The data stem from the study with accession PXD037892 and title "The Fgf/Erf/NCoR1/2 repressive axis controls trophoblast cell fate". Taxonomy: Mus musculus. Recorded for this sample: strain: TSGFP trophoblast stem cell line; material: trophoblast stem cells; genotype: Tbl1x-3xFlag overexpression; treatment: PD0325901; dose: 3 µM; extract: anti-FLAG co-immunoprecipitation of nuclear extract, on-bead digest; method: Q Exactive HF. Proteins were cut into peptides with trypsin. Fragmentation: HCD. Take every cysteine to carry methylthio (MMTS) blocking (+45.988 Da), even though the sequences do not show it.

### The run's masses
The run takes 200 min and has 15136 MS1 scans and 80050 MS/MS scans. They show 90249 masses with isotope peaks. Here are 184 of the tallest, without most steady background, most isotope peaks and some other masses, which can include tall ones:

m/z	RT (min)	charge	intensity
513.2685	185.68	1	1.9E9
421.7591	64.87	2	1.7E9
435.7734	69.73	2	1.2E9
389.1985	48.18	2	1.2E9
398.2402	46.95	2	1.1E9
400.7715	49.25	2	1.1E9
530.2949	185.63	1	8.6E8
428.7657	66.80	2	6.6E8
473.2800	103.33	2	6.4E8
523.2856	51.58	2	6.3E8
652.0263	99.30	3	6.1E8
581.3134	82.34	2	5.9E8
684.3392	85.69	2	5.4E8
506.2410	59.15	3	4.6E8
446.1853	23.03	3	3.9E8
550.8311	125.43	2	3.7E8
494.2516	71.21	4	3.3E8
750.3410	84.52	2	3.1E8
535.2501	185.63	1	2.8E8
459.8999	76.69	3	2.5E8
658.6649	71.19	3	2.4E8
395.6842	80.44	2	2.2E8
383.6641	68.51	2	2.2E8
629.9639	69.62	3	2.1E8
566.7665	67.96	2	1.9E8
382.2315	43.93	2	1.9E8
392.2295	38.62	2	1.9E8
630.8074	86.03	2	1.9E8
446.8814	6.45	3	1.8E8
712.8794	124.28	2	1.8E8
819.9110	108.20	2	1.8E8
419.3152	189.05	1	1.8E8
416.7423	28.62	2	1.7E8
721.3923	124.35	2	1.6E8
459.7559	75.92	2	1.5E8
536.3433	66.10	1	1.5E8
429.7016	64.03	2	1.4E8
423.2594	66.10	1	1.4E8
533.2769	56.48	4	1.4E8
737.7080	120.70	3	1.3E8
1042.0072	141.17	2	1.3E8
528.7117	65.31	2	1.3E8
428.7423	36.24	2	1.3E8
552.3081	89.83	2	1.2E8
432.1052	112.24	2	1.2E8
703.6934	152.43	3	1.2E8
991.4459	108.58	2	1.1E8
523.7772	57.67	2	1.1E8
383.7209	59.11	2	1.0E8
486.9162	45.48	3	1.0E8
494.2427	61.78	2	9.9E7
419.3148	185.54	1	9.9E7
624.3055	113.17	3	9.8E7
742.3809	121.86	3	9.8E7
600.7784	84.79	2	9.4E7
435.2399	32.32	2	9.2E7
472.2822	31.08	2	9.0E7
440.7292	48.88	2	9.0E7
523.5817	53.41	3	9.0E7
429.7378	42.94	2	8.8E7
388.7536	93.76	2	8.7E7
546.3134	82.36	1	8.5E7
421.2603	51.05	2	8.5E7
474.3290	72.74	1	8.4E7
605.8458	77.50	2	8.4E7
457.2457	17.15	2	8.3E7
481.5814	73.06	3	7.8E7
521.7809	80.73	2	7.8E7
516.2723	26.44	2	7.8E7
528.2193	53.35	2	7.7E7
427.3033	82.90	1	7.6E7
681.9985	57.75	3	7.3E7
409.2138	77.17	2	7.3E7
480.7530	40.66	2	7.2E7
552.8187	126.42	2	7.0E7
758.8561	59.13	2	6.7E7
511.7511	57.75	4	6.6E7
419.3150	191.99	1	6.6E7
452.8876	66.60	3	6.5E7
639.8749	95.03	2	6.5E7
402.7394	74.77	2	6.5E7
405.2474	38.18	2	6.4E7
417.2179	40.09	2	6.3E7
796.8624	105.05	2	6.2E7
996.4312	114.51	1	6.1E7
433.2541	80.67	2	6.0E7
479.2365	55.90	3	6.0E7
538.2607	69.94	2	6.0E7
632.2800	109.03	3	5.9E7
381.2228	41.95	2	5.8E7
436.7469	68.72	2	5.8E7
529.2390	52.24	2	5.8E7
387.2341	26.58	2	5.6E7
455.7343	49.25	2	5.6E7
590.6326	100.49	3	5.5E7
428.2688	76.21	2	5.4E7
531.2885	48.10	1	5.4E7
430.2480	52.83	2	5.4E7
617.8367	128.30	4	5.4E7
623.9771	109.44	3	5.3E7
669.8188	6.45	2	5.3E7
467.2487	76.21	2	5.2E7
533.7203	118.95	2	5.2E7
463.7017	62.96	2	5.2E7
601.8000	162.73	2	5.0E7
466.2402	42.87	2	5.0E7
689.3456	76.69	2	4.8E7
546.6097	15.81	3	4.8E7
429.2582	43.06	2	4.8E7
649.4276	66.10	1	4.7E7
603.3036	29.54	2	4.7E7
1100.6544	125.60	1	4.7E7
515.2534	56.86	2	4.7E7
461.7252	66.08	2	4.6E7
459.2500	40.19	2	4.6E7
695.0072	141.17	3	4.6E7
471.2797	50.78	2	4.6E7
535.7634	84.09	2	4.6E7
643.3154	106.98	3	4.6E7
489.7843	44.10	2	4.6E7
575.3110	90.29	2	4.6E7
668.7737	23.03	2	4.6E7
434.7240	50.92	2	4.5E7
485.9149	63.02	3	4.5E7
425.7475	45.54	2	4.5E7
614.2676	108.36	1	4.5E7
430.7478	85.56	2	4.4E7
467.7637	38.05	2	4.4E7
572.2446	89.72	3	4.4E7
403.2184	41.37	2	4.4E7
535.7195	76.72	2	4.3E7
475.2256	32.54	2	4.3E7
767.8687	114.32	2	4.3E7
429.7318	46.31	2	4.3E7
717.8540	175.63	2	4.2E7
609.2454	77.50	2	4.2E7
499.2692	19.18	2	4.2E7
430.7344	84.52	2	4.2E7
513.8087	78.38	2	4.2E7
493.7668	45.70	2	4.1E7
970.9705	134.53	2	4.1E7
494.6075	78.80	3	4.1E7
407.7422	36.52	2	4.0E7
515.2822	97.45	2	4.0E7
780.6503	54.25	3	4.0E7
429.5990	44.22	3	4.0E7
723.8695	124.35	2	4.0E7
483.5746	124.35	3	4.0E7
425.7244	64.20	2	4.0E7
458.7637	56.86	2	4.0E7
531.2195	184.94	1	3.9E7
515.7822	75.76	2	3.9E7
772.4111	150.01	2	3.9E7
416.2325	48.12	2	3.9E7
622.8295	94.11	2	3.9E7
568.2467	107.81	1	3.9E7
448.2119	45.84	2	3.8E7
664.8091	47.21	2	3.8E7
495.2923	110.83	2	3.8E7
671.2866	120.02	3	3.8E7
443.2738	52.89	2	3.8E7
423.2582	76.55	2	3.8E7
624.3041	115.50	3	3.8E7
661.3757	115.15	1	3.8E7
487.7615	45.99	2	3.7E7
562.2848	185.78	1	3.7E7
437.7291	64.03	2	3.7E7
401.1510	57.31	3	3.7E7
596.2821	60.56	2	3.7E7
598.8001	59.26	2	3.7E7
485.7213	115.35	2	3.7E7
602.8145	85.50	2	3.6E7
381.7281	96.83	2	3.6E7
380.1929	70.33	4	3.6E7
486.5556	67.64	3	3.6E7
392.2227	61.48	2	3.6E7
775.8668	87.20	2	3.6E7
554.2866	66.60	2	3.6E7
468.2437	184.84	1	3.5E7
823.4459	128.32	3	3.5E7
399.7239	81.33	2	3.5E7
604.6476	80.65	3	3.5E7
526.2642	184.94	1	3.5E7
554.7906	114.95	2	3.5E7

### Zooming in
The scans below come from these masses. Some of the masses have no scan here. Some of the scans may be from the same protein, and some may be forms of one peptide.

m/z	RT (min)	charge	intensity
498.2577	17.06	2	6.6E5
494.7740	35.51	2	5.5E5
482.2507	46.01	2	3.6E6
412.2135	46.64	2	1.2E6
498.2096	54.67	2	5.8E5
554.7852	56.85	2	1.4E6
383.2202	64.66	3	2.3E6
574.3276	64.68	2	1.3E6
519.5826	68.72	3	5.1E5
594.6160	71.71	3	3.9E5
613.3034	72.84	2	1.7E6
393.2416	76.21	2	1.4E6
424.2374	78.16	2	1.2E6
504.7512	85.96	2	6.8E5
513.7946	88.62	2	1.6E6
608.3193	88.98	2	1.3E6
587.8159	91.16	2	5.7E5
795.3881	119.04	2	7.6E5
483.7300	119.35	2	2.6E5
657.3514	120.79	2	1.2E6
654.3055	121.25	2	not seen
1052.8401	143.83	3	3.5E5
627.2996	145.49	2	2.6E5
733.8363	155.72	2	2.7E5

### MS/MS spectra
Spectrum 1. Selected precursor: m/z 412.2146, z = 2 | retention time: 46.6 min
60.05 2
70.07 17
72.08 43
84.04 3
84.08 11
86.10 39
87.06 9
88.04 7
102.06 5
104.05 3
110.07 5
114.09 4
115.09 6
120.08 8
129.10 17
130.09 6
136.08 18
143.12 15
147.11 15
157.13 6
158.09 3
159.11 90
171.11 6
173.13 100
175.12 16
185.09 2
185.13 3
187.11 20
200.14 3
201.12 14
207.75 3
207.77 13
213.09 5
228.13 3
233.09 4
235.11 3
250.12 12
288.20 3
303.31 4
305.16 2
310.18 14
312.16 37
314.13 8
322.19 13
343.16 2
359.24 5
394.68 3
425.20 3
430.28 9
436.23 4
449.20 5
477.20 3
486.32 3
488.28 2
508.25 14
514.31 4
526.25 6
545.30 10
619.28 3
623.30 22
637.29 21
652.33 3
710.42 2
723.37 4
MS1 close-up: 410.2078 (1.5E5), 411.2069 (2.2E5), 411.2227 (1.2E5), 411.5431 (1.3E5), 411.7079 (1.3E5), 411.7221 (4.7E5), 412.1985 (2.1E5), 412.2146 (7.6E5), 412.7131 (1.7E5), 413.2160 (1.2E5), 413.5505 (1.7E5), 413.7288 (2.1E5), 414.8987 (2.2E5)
Proposed peptide: SLPDTYK - possible
Protein: Set1/Ash2 histone methyltransferase complex subunit ASH2 (Ash2l, Q91X20), if the peptide is right
Matched peaks: a2 at 173.13 | L/I immonium at 86.10 | y5 2+ at 312.16 | y5 at 623.30 | Y immonium at 136.08 | y1-H2O at 129.10 | P immonium at 70.07 | y1 at 147.11 | y2 at 310.18 | b2 at 201.12 | K-NH3 immonium at 84.08 | int. PDT at 314.13 | D immonium at 88.04 | y1-NH3 at 130.09 | y4 at 526.25 | int. PDTY at 477.20 | a1 at 60.05

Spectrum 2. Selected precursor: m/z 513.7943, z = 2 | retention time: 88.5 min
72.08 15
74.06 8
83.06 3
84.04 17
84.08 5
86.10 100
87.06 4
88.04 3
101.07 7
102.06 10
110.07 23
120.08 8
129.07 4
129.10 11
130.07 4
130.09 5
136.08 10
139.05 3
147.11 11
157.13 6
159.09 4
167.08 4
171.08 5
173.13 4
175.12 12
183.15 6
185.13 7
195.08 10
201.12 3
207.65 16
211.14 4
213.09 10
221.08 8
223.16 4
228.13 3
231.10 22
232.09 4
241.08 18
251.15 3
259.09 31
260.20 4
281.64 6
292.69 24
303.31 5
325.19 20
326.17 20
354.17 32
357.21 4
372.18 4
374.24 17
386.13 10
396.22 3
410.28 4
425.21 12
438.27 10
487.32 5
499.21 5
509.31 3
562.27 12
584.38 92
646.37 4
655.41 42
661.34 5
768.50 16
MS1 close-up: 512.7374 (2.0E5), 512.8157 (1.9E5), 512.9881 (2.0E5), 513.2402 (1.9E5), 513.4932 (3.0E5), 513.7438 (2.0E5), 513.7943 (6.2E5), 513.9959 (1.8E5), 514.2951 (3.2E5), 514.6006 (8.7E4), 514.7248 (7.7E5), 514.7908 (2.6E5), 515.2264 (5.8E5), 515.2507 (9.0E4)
Proposed peptide: EEIAPINLK - confident
Protein: Utrophin (Utrn, E9Q6R7)
Matched peaks: L/I immonium at 86.10 | y5 at 584.38 | y6 at 655.41 | b3-H2O at 354.17 | b2 at 259.09 | y5 2+ at 292.69 | a2 at 231.10 | int. PIN at 325.19 | b2-H2O at 241.08 | y3 at 374.24 | E-H2O immonium at 84.04 | y7 at 768.50 | y1 at 147.11 | y1-H2O at 129.10 | a1 at 102.06 | int. PINL at 438.27 | int. IA at 185.13 | int. IA-CO at 157.13 | int. PI-CO at 183.15 | y4 at 487.32 | y1-NH3 at 130.09 | K-NH3 immonium at 84.08 | b3 at 372.18 | N immonium at 87.06 | y3-NH3 at 357.21 | y2 at 260.20 | int. PI at 211.14 | int. APIN at 396.22 | int. IN at 228.13

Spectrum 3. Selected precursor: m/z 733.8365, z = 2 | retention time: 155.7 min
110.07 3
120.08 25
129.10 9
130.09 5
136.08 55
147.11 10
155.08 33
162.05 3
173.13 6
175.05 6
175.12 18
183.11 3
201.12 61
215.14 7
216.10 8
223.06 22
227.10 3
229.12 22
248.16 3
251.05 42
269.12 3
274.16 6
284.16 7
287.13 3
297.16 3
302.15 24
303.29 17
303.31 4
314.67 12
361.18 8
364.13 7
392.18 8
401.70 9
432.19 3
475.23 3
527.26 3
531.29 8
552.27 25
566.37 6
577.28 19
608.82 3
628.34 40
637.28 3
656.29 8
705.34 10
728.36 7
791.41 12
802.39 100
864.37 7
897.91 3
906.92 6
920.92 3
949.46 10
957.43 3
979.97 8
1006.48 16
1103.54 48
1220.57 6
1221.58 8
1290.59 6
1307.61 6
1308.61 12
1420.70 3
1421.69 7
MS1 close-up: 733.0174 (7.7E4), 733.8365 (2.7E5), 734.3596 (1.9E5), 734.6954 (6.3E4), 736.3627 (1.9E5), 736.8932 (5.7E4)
Proposed peptide: TCLPGFPGAPCAIK - confident
Protein: Host cell factor 1 (Hcfc1, Q61191)
Matched peaks: y8 at 802.39 | y11 at 1103.54 | b2 at 251.05 | int. PG at 155.08 | y11 2+ at 552.27 | F immonium at 120.08 | int. PGF at 302.15 | a2 at 223.06 | y5 at 577.28 | y10 at 1006.48 | y7 at 705.34 | y1 at 147.11 | y9 at 949.46 | y8 2+ at 401.70 | y1-H2O at 129.10 | b3 at 364.13 | y1-NH3 at 130.09 | y12 2+ at 608.82 | y9 2+ at 475.23 | int. PGFPGA at 527.26

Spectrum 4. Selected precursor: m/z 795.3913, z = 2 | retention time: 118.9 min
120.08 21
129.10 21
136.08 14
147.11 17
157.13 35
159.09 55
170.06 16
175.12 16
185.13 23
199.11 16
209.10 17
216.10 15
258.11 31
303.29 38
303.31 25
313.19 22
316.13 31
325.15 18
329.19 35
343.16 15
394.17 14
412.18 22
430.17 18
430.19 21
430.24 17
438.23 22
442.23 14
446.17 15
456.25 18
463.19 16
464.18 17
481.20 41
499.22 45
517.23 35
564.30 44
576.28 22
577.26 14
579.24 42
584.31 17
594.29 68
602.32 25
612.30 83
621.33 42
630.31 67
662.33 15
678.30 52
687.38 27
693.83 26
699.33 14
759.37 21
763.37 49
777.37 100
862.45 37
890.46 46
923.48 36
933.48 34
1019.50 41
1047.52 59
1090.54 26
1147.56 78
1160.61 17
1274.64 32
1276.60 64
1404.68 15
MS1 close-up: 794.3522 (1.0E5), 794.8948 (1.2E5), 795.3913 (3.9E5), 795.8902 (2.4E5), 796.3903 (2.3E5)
Proposed peptide: WENLNAVTSNWQK - confident
Protein: Utrophin (Utrn, E9Q6R7)
Matched peaks: y9 at 1047.52 | W immonium at 159.09 | y6 at 763.37 | y7 at 862.45 | y8 at 933.48 | y11 at 1274.64 | b2 at 316.13 | y1-H2O at 129.10 | b3 at 430.17 | y10 at 1160.61 | y1 at 147.11 | y5 at 662.33
Likely interfering peptide: ALQEGAEIVVCTPGR, 2+, precursor 794.89. Ions: y1 at 175.12 | b2 at 185.13 | b3 at 313.19 | y3 at 329.19 | y4 at 430.24 | b4 at 442.23 | y5 at 579.24 | y6 at 678.30 | b7 at 699.33 | y7 at 777.37 | y8 at 890.46 | y9 at 1019.50 | y10 at 1090.54 | y11 at 1147.56 | y12 at 1276.60

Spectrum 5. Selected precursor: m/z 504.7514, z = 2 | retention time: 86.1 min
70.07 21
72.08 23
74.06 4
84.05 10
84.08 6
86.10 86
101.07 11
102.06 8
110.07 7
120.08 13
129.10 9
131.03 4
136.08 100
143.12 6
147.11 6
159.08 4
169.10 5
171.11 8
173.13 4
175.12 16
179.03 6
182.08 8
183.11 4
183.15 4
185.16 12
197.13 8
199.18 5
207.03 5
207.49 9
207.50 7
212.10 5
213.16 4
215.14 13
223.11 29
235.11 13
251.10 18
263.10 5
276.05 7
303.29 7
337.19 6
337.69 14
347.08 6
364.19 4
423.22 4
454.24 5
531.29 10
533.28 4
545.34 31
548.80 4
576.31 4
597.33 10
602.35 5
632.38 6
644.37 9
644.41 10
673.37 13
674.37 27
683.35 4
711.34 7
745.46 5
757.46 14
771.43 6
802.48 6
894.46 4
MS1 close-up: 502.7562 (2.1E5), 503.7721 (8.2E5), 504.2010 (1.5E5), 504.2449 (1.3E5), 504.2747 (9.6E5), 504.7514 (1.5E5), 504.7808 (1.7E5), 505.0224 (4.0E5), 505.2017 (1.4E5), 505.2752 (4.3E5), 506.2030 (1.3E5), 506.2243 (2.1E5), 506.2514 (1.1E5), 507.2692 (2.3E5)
Proposed peptide: GCSAVGTVLR - probable
Protein: a variant or close relative of Kinesin-like protein KIFC1 (Kifc1, Q9QWT9)
Matched peaks: L/I immonium at 86.10 | y5 at 545.34 | V immonium at 72.08 | y1 at 175.12 | y6 at 644.41 | b3-H2O at 276.05 | b4-H2O at 347.08 | y8 at 802.48 | a2 at 179.03 | b2 at 207.03 | T immonium at 74.06

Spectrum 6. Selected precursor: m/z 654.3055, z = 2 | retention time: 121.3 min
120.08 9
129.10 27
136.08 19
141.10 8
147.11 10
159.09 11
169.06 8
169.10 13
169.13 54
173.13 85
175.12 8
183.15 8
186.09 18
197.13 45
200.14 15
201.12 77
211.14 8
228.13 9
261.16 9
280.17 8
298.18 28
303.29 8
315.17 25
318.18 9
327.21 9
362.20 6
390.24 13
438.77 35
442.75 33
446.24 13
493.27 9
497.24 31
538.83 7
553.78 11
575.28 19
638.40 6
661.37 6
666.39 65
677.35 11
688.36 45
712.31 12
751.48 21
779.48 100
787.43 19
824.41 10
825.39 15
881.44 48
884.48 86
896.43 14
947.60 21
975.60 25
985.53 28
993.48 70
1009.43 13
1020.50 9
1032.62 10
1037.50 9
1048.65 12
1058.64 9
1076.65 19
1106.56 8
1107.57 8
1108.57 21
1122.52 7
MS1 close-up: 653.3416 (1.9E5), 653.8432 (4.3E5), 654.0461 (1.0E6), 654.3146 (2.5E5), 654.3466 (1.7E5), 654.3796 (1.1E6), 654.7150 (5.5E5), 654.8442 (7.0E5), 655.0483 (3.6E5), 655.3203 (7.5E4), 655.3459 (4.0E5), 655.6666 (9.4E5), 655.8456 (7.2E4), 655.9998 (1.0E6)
Proposed peptide: GQLCDLNEELK - unlikely
Protein: Kinesin-like protein KIFC1 (Kifc1, Q9QWT9), if the peptide is right
Matched peaks: y1-H2O at 129.10 | b2 at 186.09 | y8 at 1009.43 | y1 at 147.11 | b2-NH3 at 169.06 | y9 at 1122.52
Likely interfering peptide: GLRPLELPVTPVIEQGNK, 3+, precursor 654.05. Ions: y2 at 261.16 | y3 at 318.18 | b3 at 327.21 | y4 at 446.24 | y5 at 575.28 | b6 at 666.39 | y6 at 688.36 | b7 at 779.48 | y7 at 787.43 | y8 at 884.48 | b9 at 975.60 | y9 at 985.53 | b10 at 1076.65

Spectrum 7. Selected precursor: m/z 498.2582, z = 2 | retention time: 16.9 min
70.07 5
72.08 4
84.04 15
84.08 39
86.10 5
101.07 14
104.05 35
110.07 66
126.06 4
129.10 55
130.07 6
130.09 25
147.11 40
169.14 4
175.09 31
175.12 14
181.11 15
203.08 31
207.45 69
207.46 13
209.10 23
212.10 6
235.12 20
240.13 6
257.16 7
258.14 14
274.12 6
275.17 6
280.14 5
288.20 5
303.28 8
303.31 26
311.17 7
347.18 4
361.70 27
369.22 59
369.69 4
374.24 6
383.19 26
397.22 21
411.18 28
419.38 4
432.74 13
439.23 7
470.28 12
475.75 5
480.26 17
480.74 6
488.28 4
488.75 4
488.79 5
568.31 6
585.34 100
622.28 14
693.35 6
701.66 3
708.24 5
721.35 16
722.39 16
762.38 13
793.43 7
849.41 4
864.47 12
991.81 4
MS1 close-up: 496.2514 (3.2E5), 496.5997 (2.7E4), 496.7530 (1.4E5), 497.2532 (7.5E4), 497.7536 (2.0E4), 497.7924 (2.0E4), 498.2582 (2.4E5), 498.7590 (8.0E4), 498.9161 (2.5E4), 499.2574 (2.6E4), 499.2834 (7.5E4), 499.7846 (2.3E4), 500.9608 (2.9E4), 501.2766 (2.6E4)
Proposed peptide: MAAHPNVQK - confident
Protein: Utrophin (Utrn, E9Q6R7)
Matched peaks: y5 at 585.34 | H immonium at 110.07 | y1-H2O at 129.10 | y1 at 147.11 | K-NH3 immonium at 84.08 | M immonium at 104.05 | b2 at 203.08 | a2 at 175.09 | b4 at 411.18 | y6 2+ at 361.70 | a4 at 383.19 | y1-NH3 at 130.09 | int. AH at 209.10 | y7 2+ at 397.22 | int. HP at 235.12 | y6 at 722.39 | b7 at 721.35 | int. AH-CO at 181.11 | Q-NH3 immonium at 84.04 | Q immonium at 101.07 | y2-NH3 at 258.14 | b6 at 622.28 | y8 2+ at 432.74 | y8 at 864.47 | int. PNVQ at 439.23 | y7 at 793.43 | int. PNV at 311.17 | y2-H2O at 257.16 | y3 at 374.24 | y2 at 275.17 | int. PN at 212.10 | y5-NH3 at 568.31 | b3 at 274.12 | a7 at 693.35 | P immonium at 70.07 | int. AAH at 280.14 | b8 at 849.41 | y4 at 488.28 | V immonium at 72.08

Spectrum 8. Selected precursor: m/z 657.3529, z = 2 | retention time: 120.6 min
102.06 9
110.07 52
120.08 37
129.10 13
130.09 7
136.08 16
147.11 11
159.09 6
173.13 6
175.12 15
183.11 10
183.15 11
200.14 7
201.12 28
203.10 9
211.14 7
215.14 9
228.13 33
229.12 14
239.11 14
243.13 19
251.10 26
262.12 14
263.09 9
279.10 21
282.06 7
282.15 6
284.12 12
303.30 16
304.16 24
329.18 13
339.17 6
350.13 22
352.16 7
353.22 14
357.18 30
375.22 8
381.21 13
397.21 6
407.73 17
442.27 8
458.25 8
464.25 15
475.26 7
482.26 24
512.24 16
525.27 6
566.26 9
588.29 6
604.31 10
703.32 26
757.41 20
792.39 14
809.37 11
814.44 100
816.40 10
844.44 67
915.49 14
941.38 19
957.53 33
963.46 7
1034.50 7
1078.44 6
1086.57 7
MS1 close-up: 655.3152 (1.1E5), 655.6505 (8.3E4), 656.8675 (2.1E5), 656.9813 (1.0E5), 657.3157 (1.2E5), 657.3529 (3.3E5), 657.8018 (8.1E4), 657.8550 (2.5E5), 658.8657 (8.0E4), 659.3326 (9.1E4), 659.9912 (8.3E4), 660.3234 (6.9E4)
Proposed peptide: GGLEISVPADLDK - confident
Protein: Utrophin (Utrn, E9Q6R7)
Matched peaks: y8 at 844.44 | y9 at 957.53 | b3 at 228.13 | b4 at 357.18 | y7 at 757.41 | int. PADLD at 512.24 | a4 at 329.18 | y1-H2O at 129.10 | int. PAD at 284.12 | y1 at 147.11 | E immonium at 102.06 | y3 at 375.22 | a3 at 200.14 | y10 at 1086.57 | y1-NH3 at 130.09 | b4-H2O at 339.17 | int. PADL at 397.21

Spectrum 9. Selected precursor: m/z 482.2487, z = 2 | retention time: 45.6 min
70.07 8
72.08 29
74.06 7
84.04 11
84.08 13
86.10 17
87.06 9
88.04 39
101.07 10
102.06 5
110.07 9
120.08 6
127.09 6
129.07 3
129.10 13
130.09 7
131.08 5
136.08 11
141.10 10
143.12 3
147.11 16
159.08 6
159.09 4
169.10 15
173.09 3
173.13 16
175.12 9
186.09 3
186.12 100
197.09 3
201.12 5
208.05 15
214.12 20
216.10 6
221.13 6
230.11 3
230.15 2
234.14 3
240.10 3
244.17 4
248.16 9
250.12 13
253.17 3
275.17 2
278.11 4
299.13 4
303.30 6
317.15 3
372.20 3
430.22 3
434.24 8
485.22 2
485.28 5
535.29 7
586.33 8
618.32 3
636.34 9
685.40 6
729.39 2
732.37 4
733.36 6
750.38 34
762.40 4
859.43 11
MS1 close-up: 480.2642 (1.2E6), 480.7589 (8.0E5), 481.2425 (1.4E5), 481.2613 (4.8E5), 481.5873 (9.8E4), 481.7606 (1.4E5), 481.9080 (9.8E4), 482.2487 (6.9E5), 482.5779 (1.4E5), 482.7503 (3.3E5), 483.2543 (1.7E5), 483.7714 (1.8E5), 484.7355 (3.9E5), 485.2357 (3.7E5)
Proposed peptide: NVNTTWTK - confident
Protein: Utrophin (Utrn, E9Q6R7)
Matched peaks: a2 at 186.12 | y6 at 750.38 | V immonium at 72.08 | b2 at 214.12 | y1 at 147.11 | y1-H2O at 129.10 | K-NH3 immonium at 84.08 | a1 at 87.06 | y2 at 248.16 | y5 at 636.34 | y3 at 434.24 | y4 at 535.29 | y1-NH3 at 130.09 | T immonium at 74.06 | int. NT at 216.10 | y6-NH3 at 733.36 | int. NTT-H2O at 299.13 | W immonium at 159.09 | y6-H2O at 732.37 | b2-NH3 at 197.09 | y5-H2O at 618.32 | int. NTT at 317.15 | y2-H2O at 230.15

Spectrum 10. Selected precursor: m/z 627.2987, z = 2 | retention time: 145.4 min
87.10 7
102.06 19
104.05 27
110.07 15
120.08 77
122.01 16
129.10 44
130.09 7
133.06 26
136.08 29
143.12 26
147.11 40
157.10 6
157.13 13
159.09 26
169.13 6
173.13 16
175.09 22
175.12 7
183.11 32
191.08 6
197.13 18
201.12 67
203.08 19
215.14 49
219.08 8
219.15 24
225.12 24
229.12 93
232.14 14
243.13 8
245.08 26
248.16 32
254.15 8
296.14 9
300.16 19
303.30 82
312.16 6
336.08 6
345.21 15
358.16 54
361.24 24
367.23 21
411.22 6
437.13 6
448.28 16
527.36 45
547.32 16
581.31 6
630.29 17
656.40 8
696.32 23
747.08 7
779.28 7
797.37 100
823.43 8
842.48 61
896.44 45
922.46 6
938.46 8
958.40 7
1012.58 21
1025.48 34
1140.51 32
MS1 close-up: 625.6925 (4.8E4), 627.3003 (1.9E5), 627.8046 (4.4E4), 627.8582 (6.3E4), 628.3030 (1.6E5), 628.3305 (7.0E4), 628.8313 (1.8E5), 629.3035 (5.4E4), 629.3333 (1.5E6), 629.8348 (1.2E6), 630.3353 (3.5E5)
Proposed peptide: LDEVTCWLTK - confident
Protein: Utrophin (Utrn, E9Q6R7)
Matched peaks: y6 at 797.37 | b2 at 229.12 | a2 at 201.12 | b3 at 358.16 | y7 at 896.44 | y1-H2O at 129.10 | y1 at 147.11 | y8 at 1025.48 | y2 at 248.16 | y9 at 1140.51 | W immonium at 159.09 | y3 at 361.24 | y5 at 696.32 | E immonium at 102.06 | y4 at 547.32 | y1-NH3 at 130.09 | int. TCW at 437.13
Likely interfering peptide: ELGIWEPLAVK, 2+, precursor 627.86. Ions: b2 at 243.13 | b3 at 300.16 | y5 at 527.36 | y6 at 656.40 | y7 at 842.48 | y9 at 1012.58

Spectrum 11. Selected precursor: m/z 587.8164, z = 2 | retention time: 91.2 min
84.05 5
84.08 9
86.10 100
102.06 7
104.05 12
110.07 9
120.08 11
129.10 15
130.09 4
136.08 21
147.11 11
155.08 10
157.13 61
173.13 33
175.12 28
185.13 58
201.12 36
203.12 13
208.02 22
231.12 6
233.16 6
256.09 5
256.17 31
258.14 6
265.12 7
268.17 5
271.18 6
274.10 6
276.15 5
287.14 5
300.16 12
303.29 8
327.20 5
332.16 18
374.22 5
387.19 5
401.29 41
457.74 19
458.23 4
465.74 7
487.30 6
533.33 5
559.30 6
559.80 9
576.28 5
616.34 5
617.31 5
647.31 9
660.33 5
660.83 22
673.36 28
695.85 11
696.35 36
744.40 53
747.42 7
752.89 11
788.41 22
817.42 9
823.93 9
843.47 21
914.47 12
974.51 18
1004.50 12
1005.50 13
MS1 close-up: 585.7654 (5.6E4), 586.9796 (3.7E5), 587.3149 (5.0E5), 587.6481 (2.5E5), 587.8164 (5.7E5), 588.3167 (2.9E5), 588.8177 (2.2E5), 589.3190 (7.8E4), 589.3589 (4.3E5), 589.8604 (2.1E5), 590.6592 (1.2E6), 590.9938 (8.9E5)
Proposed peptide: SIMVAGELGAAR - confident
Protein: Host cell factor 1 (Hcfc1, Q61191)
Matched peaks: L/I immonium at 86.10 | y8 at 744.40 | b2 at 201.12 | a2 at 173.13 | y7 at 673.36 | y1 at 175.12 | y9 at 843.47 | b3 at 332.16 | y10 at 974.51 | M immonium at 104.05 | int. GEL at 300.16 | E immonium at 102.06 | y5 at 487.30 | E-H2O immonium at 84.05 | y4 at 374.22 | y6 at 616.34

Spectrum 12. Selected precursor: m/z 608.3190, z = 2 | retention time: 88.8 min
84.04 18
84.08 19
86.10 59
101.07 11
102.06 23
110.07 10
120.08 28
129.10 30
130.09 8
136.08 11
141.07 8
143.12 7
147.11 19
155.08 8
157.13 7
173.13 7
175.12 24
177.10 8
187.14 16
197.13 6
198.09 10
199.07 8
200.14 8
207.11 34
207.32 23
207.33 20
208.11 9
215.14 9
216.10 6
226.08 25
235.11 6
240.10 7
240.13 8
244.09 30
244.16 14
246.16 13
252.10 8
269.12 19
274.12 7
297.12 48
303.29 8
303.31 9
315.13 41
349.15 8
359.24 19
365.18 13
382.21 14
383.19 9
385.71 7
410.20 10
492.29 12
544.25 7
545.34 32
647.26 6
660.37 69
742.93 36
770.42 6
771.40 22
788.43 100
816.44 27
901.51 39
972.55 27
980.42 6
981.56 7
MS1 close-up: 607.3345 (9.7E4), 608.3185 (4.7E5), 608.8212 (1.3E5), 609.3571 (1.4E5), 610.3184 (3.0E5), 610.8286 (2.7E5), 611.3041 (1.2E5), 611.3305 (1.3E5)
Proposed peptide: ENALQDSVLAR - confident
Protein: Utrophin (Utrn, E9Q6R7)
Matched peaks: y7 at 788.43 | y6 at 660.37 | L/I immonium at 86.10 | b3-H2O at 297.12 | b3 at 315.13 | y8 at 901.51 | y5 at 545.34 | b2 at 244.09 | y9 at 972.55 | b2-H2O at 226.08 | y1 at 175.12 | a1 at 102.06 | y7-NH3 at 771.40 | y3 at 359.24 | E-H2O immonium at 84.04 | y2 at 246.16 | Q immonium at 101.07 | b4-H2O at 410.20 | y7-H2O 2+ at 385.71 | a2 at 216.10 | y7-H2O at 770.42

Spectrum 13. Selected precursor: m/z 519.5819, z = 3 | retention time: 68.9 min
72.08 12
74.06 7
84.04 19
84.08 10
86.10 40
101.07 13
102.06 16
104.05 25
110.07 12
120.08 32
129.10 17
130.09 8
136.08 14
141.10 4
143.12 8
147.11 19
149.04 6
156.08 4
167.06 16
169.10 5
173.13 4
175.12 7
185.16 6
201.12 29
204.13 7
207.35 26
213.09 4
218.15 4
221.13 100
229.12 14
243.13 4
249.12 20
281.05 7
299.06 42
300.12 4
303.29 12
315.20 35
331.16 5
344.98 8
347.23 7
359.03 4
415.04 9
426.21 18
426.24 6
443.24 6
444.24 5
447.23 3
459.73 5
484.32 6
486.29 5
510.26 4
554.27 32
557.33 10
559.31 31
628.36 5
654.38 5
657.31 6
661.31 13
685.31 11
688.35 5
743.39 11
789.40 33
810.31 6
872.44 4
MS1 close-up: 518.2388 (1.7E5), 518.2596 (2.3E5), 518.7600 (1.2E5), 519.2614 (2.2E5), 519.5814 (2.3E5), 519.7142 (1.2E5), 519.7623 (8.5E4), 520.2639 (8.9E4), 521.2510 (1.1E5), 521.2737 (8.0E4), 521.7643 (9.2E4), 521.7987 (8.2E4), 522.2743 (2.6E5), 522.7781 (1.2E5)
Proposed peptide: RGPDQMEDALEPAK - confident
Protein: Kinesin-like protein KIFC1 (Kifc1, Q9QWT9)
Matched peaks: L/I immonium at 86.10 | y3 at 315.20 | b5 at 554.27 | y2-NH3 at 201.12 | M immonium at 104.05 | y1 at 147.11 | E-H2O immonium at 84.04 | b4 at 426.21 | y1-H2O at 129.10 | E immonium at 102.06 | Q immonium at 101.07 | b6 at 685.31 | y7 at 743.39 | K-NH3 immonium at 84.08 | y5 at 557.33 | y1-NH3 at 130.09 | y1 2+ at 74.06 | y4-H2O at 426.24 | a6 at 657.31 | y4 at 444.24 | y6 at 628.36 | y2 at 218.15 | y8 at 872.44

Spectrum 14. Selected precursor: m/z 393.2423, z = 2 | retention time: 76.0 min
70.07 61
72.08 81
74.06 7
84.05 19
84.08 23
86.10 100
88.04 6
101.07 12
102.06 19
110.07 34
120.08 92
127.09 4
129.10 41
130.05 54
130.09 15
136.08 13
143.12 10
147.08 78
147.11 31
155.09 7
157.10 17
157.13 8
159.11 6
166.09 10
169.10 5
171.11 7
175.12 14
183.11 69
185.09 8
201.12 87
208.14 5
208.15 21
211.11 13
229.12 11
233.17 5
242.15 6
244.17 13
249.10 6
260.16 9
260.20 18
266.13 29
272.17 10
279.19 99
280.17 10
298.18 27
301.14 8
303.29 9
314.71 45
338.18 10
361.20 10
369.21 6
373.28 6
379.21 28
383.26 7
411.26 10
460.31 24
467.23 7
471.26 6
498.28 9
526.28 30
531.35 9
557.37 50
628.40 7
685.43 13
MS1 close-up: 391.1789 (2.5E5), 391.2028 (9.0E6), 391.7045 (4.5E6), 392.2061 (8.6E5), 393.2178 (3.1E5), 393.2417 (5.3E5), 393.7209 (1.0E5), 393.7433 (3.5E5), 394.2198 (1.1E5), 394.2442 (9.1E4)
Proposed peptide: EVPSLLK - probable
Protein: Utrophin (Utrn, E9Q6R7)
Matched peaks: L/I immonium at 86.10 | y5 2+ at 279.19 | a2 at 201.12 | V immonium at 72.08 | P immonium at 70.07 | y5 at 557.37 | y1-H2O at 129.10 | y1 at 147.11 | a3 at 298.18 | y4 at 460.31 | K-NH3 immonium at 84.08 | E-H2O immonium at 84.05 | a1 at 102.06 | y2 at 260.20 | int. PS-CO at 157.10 | y1-NH3 at 130.09 | b2-H2O at 211.11 | b2 at 229.12 | int. PSLL at 411.26 | int. PS at 185.09 | y3 at 373.28

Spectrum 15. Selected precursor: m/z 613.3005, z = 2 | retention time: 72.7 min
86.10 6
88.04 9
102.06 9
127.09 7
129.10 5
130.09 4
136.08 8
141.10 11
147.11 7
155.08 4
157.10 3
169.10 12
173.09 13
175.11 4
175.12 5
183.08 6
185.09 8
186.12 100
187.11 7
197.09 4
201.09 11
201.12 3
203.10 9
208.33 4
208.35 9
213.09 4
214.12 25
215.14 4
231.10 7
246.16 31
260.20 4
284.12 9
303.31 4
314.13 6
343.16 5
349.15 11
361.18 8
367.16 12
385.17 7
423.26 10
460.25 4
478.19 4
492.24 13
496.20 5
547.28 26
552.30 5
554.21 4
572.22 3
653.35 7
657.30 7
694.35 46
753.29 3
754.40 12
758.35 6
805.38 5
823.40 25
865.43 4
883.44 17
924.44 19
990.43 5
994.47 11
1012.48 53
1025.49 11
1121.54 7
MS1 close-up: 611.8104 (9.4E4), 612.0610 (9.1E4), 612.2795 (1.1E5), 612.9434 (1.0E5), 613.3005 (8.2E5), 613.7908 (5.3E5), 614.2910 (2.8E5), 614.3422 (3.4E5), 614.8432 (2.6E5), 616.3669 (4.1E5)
Proposed peptide: NVEETTEYLK - confident
Protein: Utrophin (Utrn, E9Q6R7)
Matched peaks: a2 at 186.12 | y8 at 1012.48 | b2 at 214.12 | y7 at 883.44 | y6 at 754.40 | y8-H2O at 994.47 | y3 at 423.26 | int. TT at 203.10 | E immonium at 102.06 | Y immonium at 136.08 | int. TT-H2O at 185.09 | y5 at 653.35 | y1 at 147.11 | int. ET at 231.10 | L/I immonium at 86.10 | b3 at 343.16 | y1-H2O at 129.10 | y4 at 552.30 | y1-NH3 at 130.09 | int. ET-H2O at 213.09 | int. TT-CO at 175.11 | y2 at 260.20 | y7-H2O at 865.43 | b2-NH3 at 197.09
Likely interfering peptide: EATTEFSVDAR, 2+, precursor 613.29. Ions: y1 at 175.12 | b2 at 201.09 | y2 at 246.16 | y3 at 361.18 | y4 at 460.25 | y5 at 547.28 | y6 at 694.35 | y7 at 823.40 | y8 at 924.44 | y9 at 1025.49

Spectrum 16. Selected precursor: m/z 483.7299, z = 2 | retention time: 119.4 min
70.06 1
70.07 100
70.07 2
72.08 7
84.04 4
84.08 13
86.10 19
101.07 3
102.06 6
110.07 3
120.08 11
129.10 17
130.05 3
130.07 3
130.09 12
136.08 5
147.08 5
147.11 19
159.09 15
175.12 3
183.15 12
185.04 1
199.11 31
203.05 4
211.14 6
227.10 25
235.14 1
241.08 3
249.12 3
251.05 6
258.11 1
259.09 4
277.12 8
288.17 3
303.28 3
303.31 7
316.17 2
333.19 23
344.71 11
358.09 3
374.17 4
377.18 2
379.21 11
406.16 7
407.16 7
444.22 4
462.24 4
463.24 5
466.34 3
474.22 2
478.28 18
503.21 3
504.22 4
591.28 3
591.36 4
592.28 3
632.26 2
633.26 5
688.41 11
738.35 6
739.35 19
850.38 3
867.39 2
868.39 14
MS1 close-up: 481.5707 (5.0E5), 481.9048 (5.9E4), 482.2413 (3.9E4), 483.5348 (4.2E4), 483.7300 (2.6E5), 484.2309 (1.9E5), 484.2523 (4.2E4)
Proposed peptide: ECPIVGFR - confident
Protein: Utrophin (Utrn, E9Q6R7)
Matched peaks: P immonium at 70.07 | L/I immonium at 86.10 | y4 at 478.28 | F immonium at 120.08 | y6 at 688.41 | y6 2+ at 344.71 | y3 at 379.21 | V immonium at 72.08 | a2 at 251.05 | a1 at 102.06 | E-H2O immonium at 84.04 | y5 at 591.36 | b3-H2O at 358.09 | y1 at 175.12

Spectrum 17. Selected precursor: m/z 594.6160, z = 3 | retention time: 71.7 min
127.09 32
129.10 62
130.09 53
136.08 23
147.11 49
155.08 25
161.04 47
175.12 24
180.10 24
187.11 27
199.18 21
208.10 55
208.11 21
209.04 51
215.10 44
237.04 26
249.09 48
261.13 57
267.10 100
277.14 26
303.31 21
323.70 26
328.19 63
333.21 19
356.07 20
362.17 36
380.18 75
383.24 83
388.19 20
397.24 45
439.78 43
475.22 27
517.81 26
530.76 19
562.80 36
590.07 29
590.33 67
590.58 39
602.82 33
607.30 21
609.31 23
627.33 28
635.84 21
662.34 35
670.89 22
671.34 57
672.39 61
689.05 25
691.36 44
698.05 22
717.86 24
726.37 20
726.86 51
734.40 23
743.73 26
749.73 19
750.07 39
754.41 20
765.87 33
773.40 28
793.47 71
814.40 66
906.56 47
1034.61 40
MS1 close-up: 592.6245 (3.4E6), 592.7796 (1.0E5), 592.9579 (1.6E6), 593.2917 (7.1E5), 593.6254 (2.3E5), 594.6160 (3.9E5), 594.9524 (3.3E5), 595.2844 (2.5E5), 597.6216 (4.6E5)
Proposed peptide: SCFQQNNNKPEISVK - probable
Protein: Utrophin (Utrn, E9Q6R7)
Matched peaks: y6-NH3 2+ at 328.19 | y1-H2O at 129.10 | y6 at 672.39 | y1-NH3 at 130.09 | a2 at 209.04 | y1 at 147.11 | y12-NH3 2+ at 691.36 | y10-H2O 2+ at 562.80 | y13 2+ at 773.40 | y11-NH3 2+ at 627.33 | b2 at 237.04 | y11 2+ at 635.84 | y3 at 333.21

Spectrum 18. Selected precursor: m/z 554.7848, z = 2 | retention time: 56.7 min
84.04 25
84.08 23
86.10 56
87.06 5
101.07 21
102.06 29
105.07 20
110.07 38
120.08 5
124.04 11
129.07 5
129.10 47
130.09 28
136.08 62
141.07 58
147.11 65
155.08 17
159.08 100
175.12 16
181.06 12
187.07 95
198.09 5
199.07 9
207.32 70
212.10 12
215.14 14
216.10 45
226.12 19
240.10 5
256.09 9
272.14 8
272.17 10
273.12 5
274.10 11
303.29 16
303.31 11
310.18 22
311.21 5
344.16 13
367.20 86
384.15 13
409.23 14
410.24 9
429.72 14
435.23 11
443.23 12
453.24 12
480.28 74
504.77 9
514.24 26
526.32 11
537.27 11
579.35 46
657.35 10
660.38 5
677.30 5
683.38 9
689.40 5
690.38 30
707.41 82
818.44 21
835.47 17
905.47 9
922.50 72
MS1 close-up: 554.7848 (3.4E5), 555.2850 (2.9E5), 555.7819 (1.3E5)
Proposed peptide: GESQQVLGYK - confident
Protein: Utrophin (Utrn, E9Q6R7)
Matched peaks: a2 at 159.08 | b2 at 187.07 | y3 at 367.20 | y6 at 707.41 | y4 at 480.28 | y8 at 922.50 | y1 at 147.11 | Y immonium at 136.08 | L/I immonium at 86.10 | y1-H2O at 129.10 | y5 at 579.35 | int. SQ at 216.10 | y6-NH3 at 690.38 | E immonium at 102.06 | y1-NH3 at 130.09 | E-H2O immonium at 84.04 | K-NH3 immonium at 84.08 | y2 at 310.18 | Q immonium at 101.07 | y7-NH3 at 818.44 | y7 at 835.47 | b4-H2O at 384.15 | int. SQQ at 344.16 | y8-NH3 2+ at 453.24 | int. SQQV at 443.23 | b3 at 274.10 | b3-H2O at 256.09 | y8-NH3 at 905.47 | int. SQ-H2O at 198.09

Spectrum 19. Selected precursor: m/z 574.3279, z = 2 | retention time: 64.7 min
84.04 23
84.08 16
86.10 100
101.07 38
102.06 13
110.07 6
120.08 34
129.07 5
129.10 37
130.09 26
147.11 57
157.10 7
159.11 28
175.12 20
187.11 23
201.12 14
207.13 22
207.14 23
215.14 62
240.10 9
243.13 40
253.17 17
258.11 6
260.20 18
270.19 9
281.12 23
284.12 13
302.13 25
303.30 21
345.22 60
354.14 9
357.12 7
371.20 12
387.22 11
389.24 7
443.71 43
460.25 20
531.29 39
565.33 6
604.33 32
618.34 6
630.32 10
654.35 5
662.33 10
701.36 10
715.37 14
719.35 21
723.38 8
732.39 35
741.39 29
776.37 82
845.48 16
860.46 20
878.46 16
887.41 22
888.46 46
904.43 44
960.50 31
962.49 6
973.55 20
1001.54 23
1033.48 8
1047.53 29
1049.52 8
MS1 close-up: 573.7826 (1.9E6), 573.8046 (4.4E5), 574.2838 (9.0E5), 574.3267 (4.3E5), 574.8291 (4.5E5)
Proposed peptide: LRPSEASFLK - confident
Protein: Utrophin (Utrn, E9Q6R7)
Matched peaks: L/I immonium at 86.10 | y1 at 147.11 | b8 at 888.46 | y1-H2O at 129.10 | F immonium at 120.08 | b7 at 741.39 | y1-NH3 at 130.09 | E-H2O immonium at 84.04 | b9 at 1001.54 | a8 at 860.46 | a9 at 973.55 | y2 at 260.20 | b2-NH3 at 253.17 | K-NH3 immonium at 84.08 | y8 at 878.46 | E immonium at 102.06 | b7 2+ at 371.20 | b2 at 270.19 | b7-H2O at 723.38 | b6 at 654.35
Likely interfering peptide: LEQGGMADGLR, 2+, precursor 573.78. Ions: y1 at 175.12 | b2 at 243.13 | y3 at 345.22 | y4 at 460.25 | y5 at 531.29 | y6 at 662.33 | y7 at 719.35 | y8 at 776.37 | y9 at 904.43 | y10 at 1033.48

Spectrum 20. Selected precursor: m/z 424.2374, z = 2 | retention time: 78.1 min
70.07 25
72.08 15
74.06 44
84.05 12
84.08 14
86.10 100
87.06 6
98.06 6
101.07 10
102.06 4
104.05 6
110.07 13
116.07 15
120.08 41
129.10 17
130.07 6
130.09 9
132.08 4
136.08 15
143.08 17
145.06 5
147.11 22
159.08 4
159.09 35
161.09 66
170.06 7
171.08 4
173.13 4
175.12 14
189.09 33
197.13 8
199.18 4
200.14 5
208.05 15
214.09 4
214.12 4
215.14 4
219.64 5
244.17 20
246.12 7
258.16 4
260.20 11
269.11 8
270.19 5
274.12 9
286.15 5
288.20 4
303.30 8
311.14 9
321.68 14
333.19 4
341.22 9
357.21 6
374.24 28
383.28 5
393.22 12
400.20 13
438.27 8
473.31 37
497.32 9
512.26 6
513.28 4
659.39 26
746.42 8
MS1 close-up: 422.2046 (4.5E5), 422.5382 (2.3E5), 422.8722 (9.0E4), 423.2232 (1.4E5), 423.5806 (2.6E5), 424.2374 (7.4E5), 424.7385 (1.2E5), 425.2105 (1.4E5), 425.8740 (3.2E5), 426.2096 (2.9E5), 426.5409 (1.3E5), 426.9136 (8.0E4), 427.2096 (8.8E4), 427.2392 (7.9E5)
Proposed peptide: TSWVNLK - confident
Protein: Utrophin (Utrn, E9Q6R7)
Matched peaks: L/I immonium at 86.10 | a2 at 161.09 | a1 at 74.06 | y4 at 473.31 | W immonium at 159.09 | b2 at 189.09 | y3 at 374.24 | y5 at 659.39 | y1 at 147.11 | y1-H2O at 129.10 | V immonium at 72.08 | y5-NH3 2+ at 321.68 | K-NH3 immonium at 84.08 | int. WVN at 400.20 | y2 at 260.20 | y1-NH3 at 130.09 | int. SW at 274.12 | y6 at 746.42 | int. SW-CO at 246.12 | y3-NH3 at 357.21 | N immonium at 87.06 | int. WV at 286.15 | int. VN at 214.12 | int. WV-CO at 258.16 | b2-H2O at 171.08

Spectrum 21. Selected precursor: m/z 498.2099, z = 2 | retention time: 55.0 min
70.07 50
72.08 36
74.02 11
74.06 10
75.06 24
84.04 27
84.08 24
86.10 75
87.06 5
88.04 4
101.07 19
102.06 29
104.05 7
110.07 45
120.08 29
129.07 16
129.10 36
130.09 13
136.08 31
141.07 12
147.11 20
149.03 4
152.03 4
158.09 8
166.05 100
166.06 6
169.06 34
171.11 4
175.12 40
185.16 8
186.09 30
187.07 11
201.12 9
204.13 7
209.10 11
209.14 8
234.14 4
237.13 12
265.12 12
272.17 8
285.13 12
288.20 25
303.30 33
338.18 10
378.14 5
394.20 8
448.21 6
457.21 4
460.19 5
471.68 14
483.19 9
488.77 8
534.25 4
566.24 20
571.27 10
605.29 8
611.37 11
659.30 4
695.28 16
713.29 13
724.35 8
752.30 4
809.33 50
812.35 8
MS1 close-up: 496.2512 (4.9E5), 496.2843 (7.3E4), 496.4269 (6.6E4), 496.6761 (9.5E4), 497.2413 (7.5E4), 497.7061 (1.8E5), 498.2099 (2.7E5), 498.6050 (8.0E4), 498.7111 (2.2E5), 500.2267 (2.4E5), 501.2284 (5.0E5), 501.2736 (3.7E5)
Proposed peptide: GQGGECEIR as its M+1 isotope - confident
Protein: Kinesin-like protein KIFC1 (Kifc1, Q9QWT9)
Matched peaks: L/I immonium at 86.10 | y7 at 809.33 | y1 at 175.12 | b2-NH3 at 169.06 | b2 at 186.09 | E immonium at 102.06 | E-H2O immonium at 84.04 | y2 at 288.20 | y4 at 566.24 | Q immonium at 101.07 | y5 at 695.28 | a2 at 158.09 | y8-H2O 2+ at 460.19 | y6 at 752.30

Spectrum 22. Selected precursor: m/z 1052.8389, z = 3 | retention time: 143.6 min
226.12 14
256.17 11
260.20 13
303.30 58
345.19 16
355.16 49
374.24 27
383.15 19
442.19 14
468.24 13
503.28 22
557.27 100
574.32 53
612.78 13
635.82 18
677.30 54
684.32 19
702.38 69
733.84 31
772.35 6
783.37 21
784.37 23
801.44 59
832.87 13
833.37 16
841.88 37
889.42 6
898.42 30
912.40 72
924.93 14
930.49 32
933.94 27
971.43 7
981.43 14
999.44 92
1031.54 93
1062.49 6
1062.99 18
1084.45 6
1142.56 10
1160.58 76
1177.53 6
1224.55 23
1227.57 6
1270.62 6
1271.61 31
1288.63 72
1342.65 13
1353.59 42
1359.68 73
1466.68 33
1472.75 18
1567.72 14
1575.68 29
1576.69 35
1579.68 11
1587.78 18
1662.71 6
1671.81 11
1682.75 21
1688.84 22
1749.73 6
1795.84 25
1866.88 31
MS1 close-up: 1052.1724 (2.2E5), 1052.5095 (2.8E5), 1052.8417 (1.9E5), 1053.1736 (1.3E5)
Proposed peptide: RSTPDPEESPQELTDLAQETEVQAENIK as its M+2 isotope - confident
Protein: Utrophin (Utrn, E9Q6R7)
Matched peaks: b5 at 557.27 | y9 at 1031.54 | b9 at 999.44 | y10 at 1160.58 | y12 at 1359.68 | y11 at 1288.63 | b8 at 912.40 | y6 at 702.38 | y7 at 801.44 | b12 2+ at 677.30 | y5 at 574.32 | int. PQE at 355.16 | b12 at 1353.59 | b15 2+ at 841.88 | b13 at 1466.68 | y8 at 930.49 | y11-NH3 at 1271.61 | b17 at 1866.88 | b13 2+ at 733.84 | b16 2+ at 898.42 | b17 2+ at 933.94 | y3 at 374.24 | b16 at 1795.84 | b14 2+ at 784.37 | b11 at 1224.55 | y4 at 503.28 | y15 at 1688.84 | b15 at 1682.75 | b7 at 783.37 | int. PQELTD at 684.32 | y13 at 1472.75 | y14 at 1587.78 | b19 2+ iso1 at 1062.99 | y11-H2O 2+ at 635.82 | b3 at 345.19 | b15-H2O 2+ iso1 at 833.37 | b14 at 1567.72 | int. PQ at 226.12 | b17-H2O 2+ at 924.93 | int. ESPQ at 442.19 | b9-H2O at 981.43 | int. PQEL at 468.24 | b15-H2O 2+ at 832.87 | b11 2+ at 612.78 | y12-NH3 at 1342.65 | y2 at 260.20 | y15-NH3 at 1671.81 | a9 at 971.43 | b16-H2O 2+ at 889.42 | b19 2+ at 1062.49 | b21 2+ at 1177.53 | y11-H2O at 1270.62

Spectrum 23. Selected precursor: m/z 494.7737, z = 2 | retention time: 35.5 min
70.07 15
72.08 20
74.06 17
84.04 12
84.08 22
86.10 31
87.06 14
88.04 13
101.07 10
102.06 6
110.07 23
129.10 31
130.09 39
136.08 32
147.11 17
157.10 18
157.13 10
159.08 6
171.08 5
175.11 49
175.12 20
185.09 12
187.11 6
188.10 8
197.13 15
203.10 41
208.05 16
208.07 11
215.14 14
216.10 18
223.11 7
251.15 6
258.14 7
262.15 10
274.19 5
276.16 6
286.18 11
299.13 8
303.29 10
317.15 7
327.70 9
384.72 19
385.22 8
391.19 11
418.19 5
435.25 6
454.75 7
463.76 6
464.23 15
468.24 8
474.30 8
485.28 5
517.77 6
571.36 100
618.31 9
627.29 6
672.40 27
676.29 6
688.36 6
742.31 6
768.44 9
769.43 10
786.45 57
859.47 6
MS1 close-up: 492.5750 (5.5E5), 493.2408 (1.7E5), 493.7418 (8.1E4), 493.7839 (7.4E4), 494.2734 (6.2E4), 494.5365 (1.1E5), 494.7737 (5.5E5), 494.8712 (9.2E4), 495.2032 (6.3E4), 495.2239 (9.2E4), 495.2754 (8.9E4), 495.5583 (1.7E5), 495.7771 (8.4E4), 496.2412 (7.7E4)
Proposed peptide: TTNTPTVVR - confident
Protein: Host cell factor 1 (Hcfc1, Q61191)
Matched peaks: y5 at 571.36 | y7 at 786.45 | a2 at 175.11 | b2 at 203.10 | y6 at 672.40 | V immonium at 72.08 | y1 at 175.12 | y7-H2O 2+ at 384.72 | int. TN at 216.10 | a1 at 74.06 | P immonium at 70.07 | N immonium at 87.06 | b2-H2O at 185.09 | y5 2+ at 286.18 | y7-NH3 at 769.43 | y7-H2O at 768.44 | y6-H2O 2+ at 327.70 | y7-NH3 2+ at 385.22 | b3-H2O at 299.13 | int. TN-CO at 188.10 | y4 at 474.30 | b3 at 317.15 | y8-H2O 2+ at 435.25 | y2 at 274.19 | b4 at 418.19

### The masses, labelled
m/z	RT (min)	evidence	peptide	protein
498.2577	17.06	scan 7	MAAHPNVQK	Utrn
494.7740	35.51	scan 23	TTNTPTVVR	Hcfc1
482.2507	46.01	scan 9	NVNTTWTK	Utrn
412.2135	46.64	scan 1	SLPDTYK (uncertain)	Ash2l, if the peptide is right
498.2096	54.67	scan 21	GQGGECEIR as its M+1 isotope	Kifc1
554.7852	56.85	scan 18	GESQQVLGYK	Utrn
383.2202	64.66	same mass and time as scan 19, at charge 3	LRPSEASFLK	Utrn
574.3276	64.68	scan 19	LRPSEASFLK	Utrn
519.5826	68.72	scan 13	RGPDQMEDALEPAK	Kifc1
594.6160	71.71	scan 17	SCFQQNNNKPEISVK	Utrn
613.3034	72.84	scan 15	NVEETTEYLK	Utrn
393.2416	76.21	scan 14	EVPSLLK	Utrn
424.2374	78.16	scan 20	TSWVNLK	Utrn
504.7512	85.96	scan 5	GCSAVGTVLR	a variant or close relative of Kifc1
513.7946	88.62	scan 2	EEIAPINLK	Utrn
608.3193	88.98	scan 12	ENALQDSVLAR	Utrn
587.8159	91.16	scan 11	SIMVAGELGAAR	Hcfc1
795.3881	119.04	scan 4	WENLNAVTSNWQK	Utrn
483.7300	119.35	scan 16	ECPIVGFR	Utrn
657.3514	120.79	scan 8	GGLEISVPADLDK	Utrn
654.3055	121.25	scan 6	GQLCDLNEELK (only a guess)	Kifc1, if the peptide is right
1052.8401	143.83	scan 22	RSTPDPEESPQELTDLAQETEVQAENIK as its M+2 isotope	Utrn
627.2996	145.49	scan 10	LDEVTCWLTK	Utrn
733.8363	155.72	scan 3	TCLPGFPGAPCAIK	Hcfc1

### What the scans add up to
- Scans 2, 4, 7, 8, 9, 10, 12, 14, 15, 16, 17, 18, 19, 20 and 22: 15 peptides of Utrophin (Utrn, E9Q6R7). These scans cover residues 2046-2055, 2081-2090, 2093-2102, 2110-2137, 2166-2173, 2177-2183, 2197-2205, 2219-2231, 2410-2426, 2474-2484, 2670-2682, 2738-2746, 3020-3034 and 3073-3080 of its 3430 residues.
- Scans 3, 11 and 23: 3 peptides of Host cell factor 1 (Hcfc1, Q61191). These scans cover residues 1138-1146, 1249-1260 and 1895-1908 of its 2045 residues.
- Scans 5, 13 and 21: 3 peptides of Kinesin-like protein KIFC1 (Kifc1, Q9QWT9) or of its close relatives. Scan 6 may belong here too.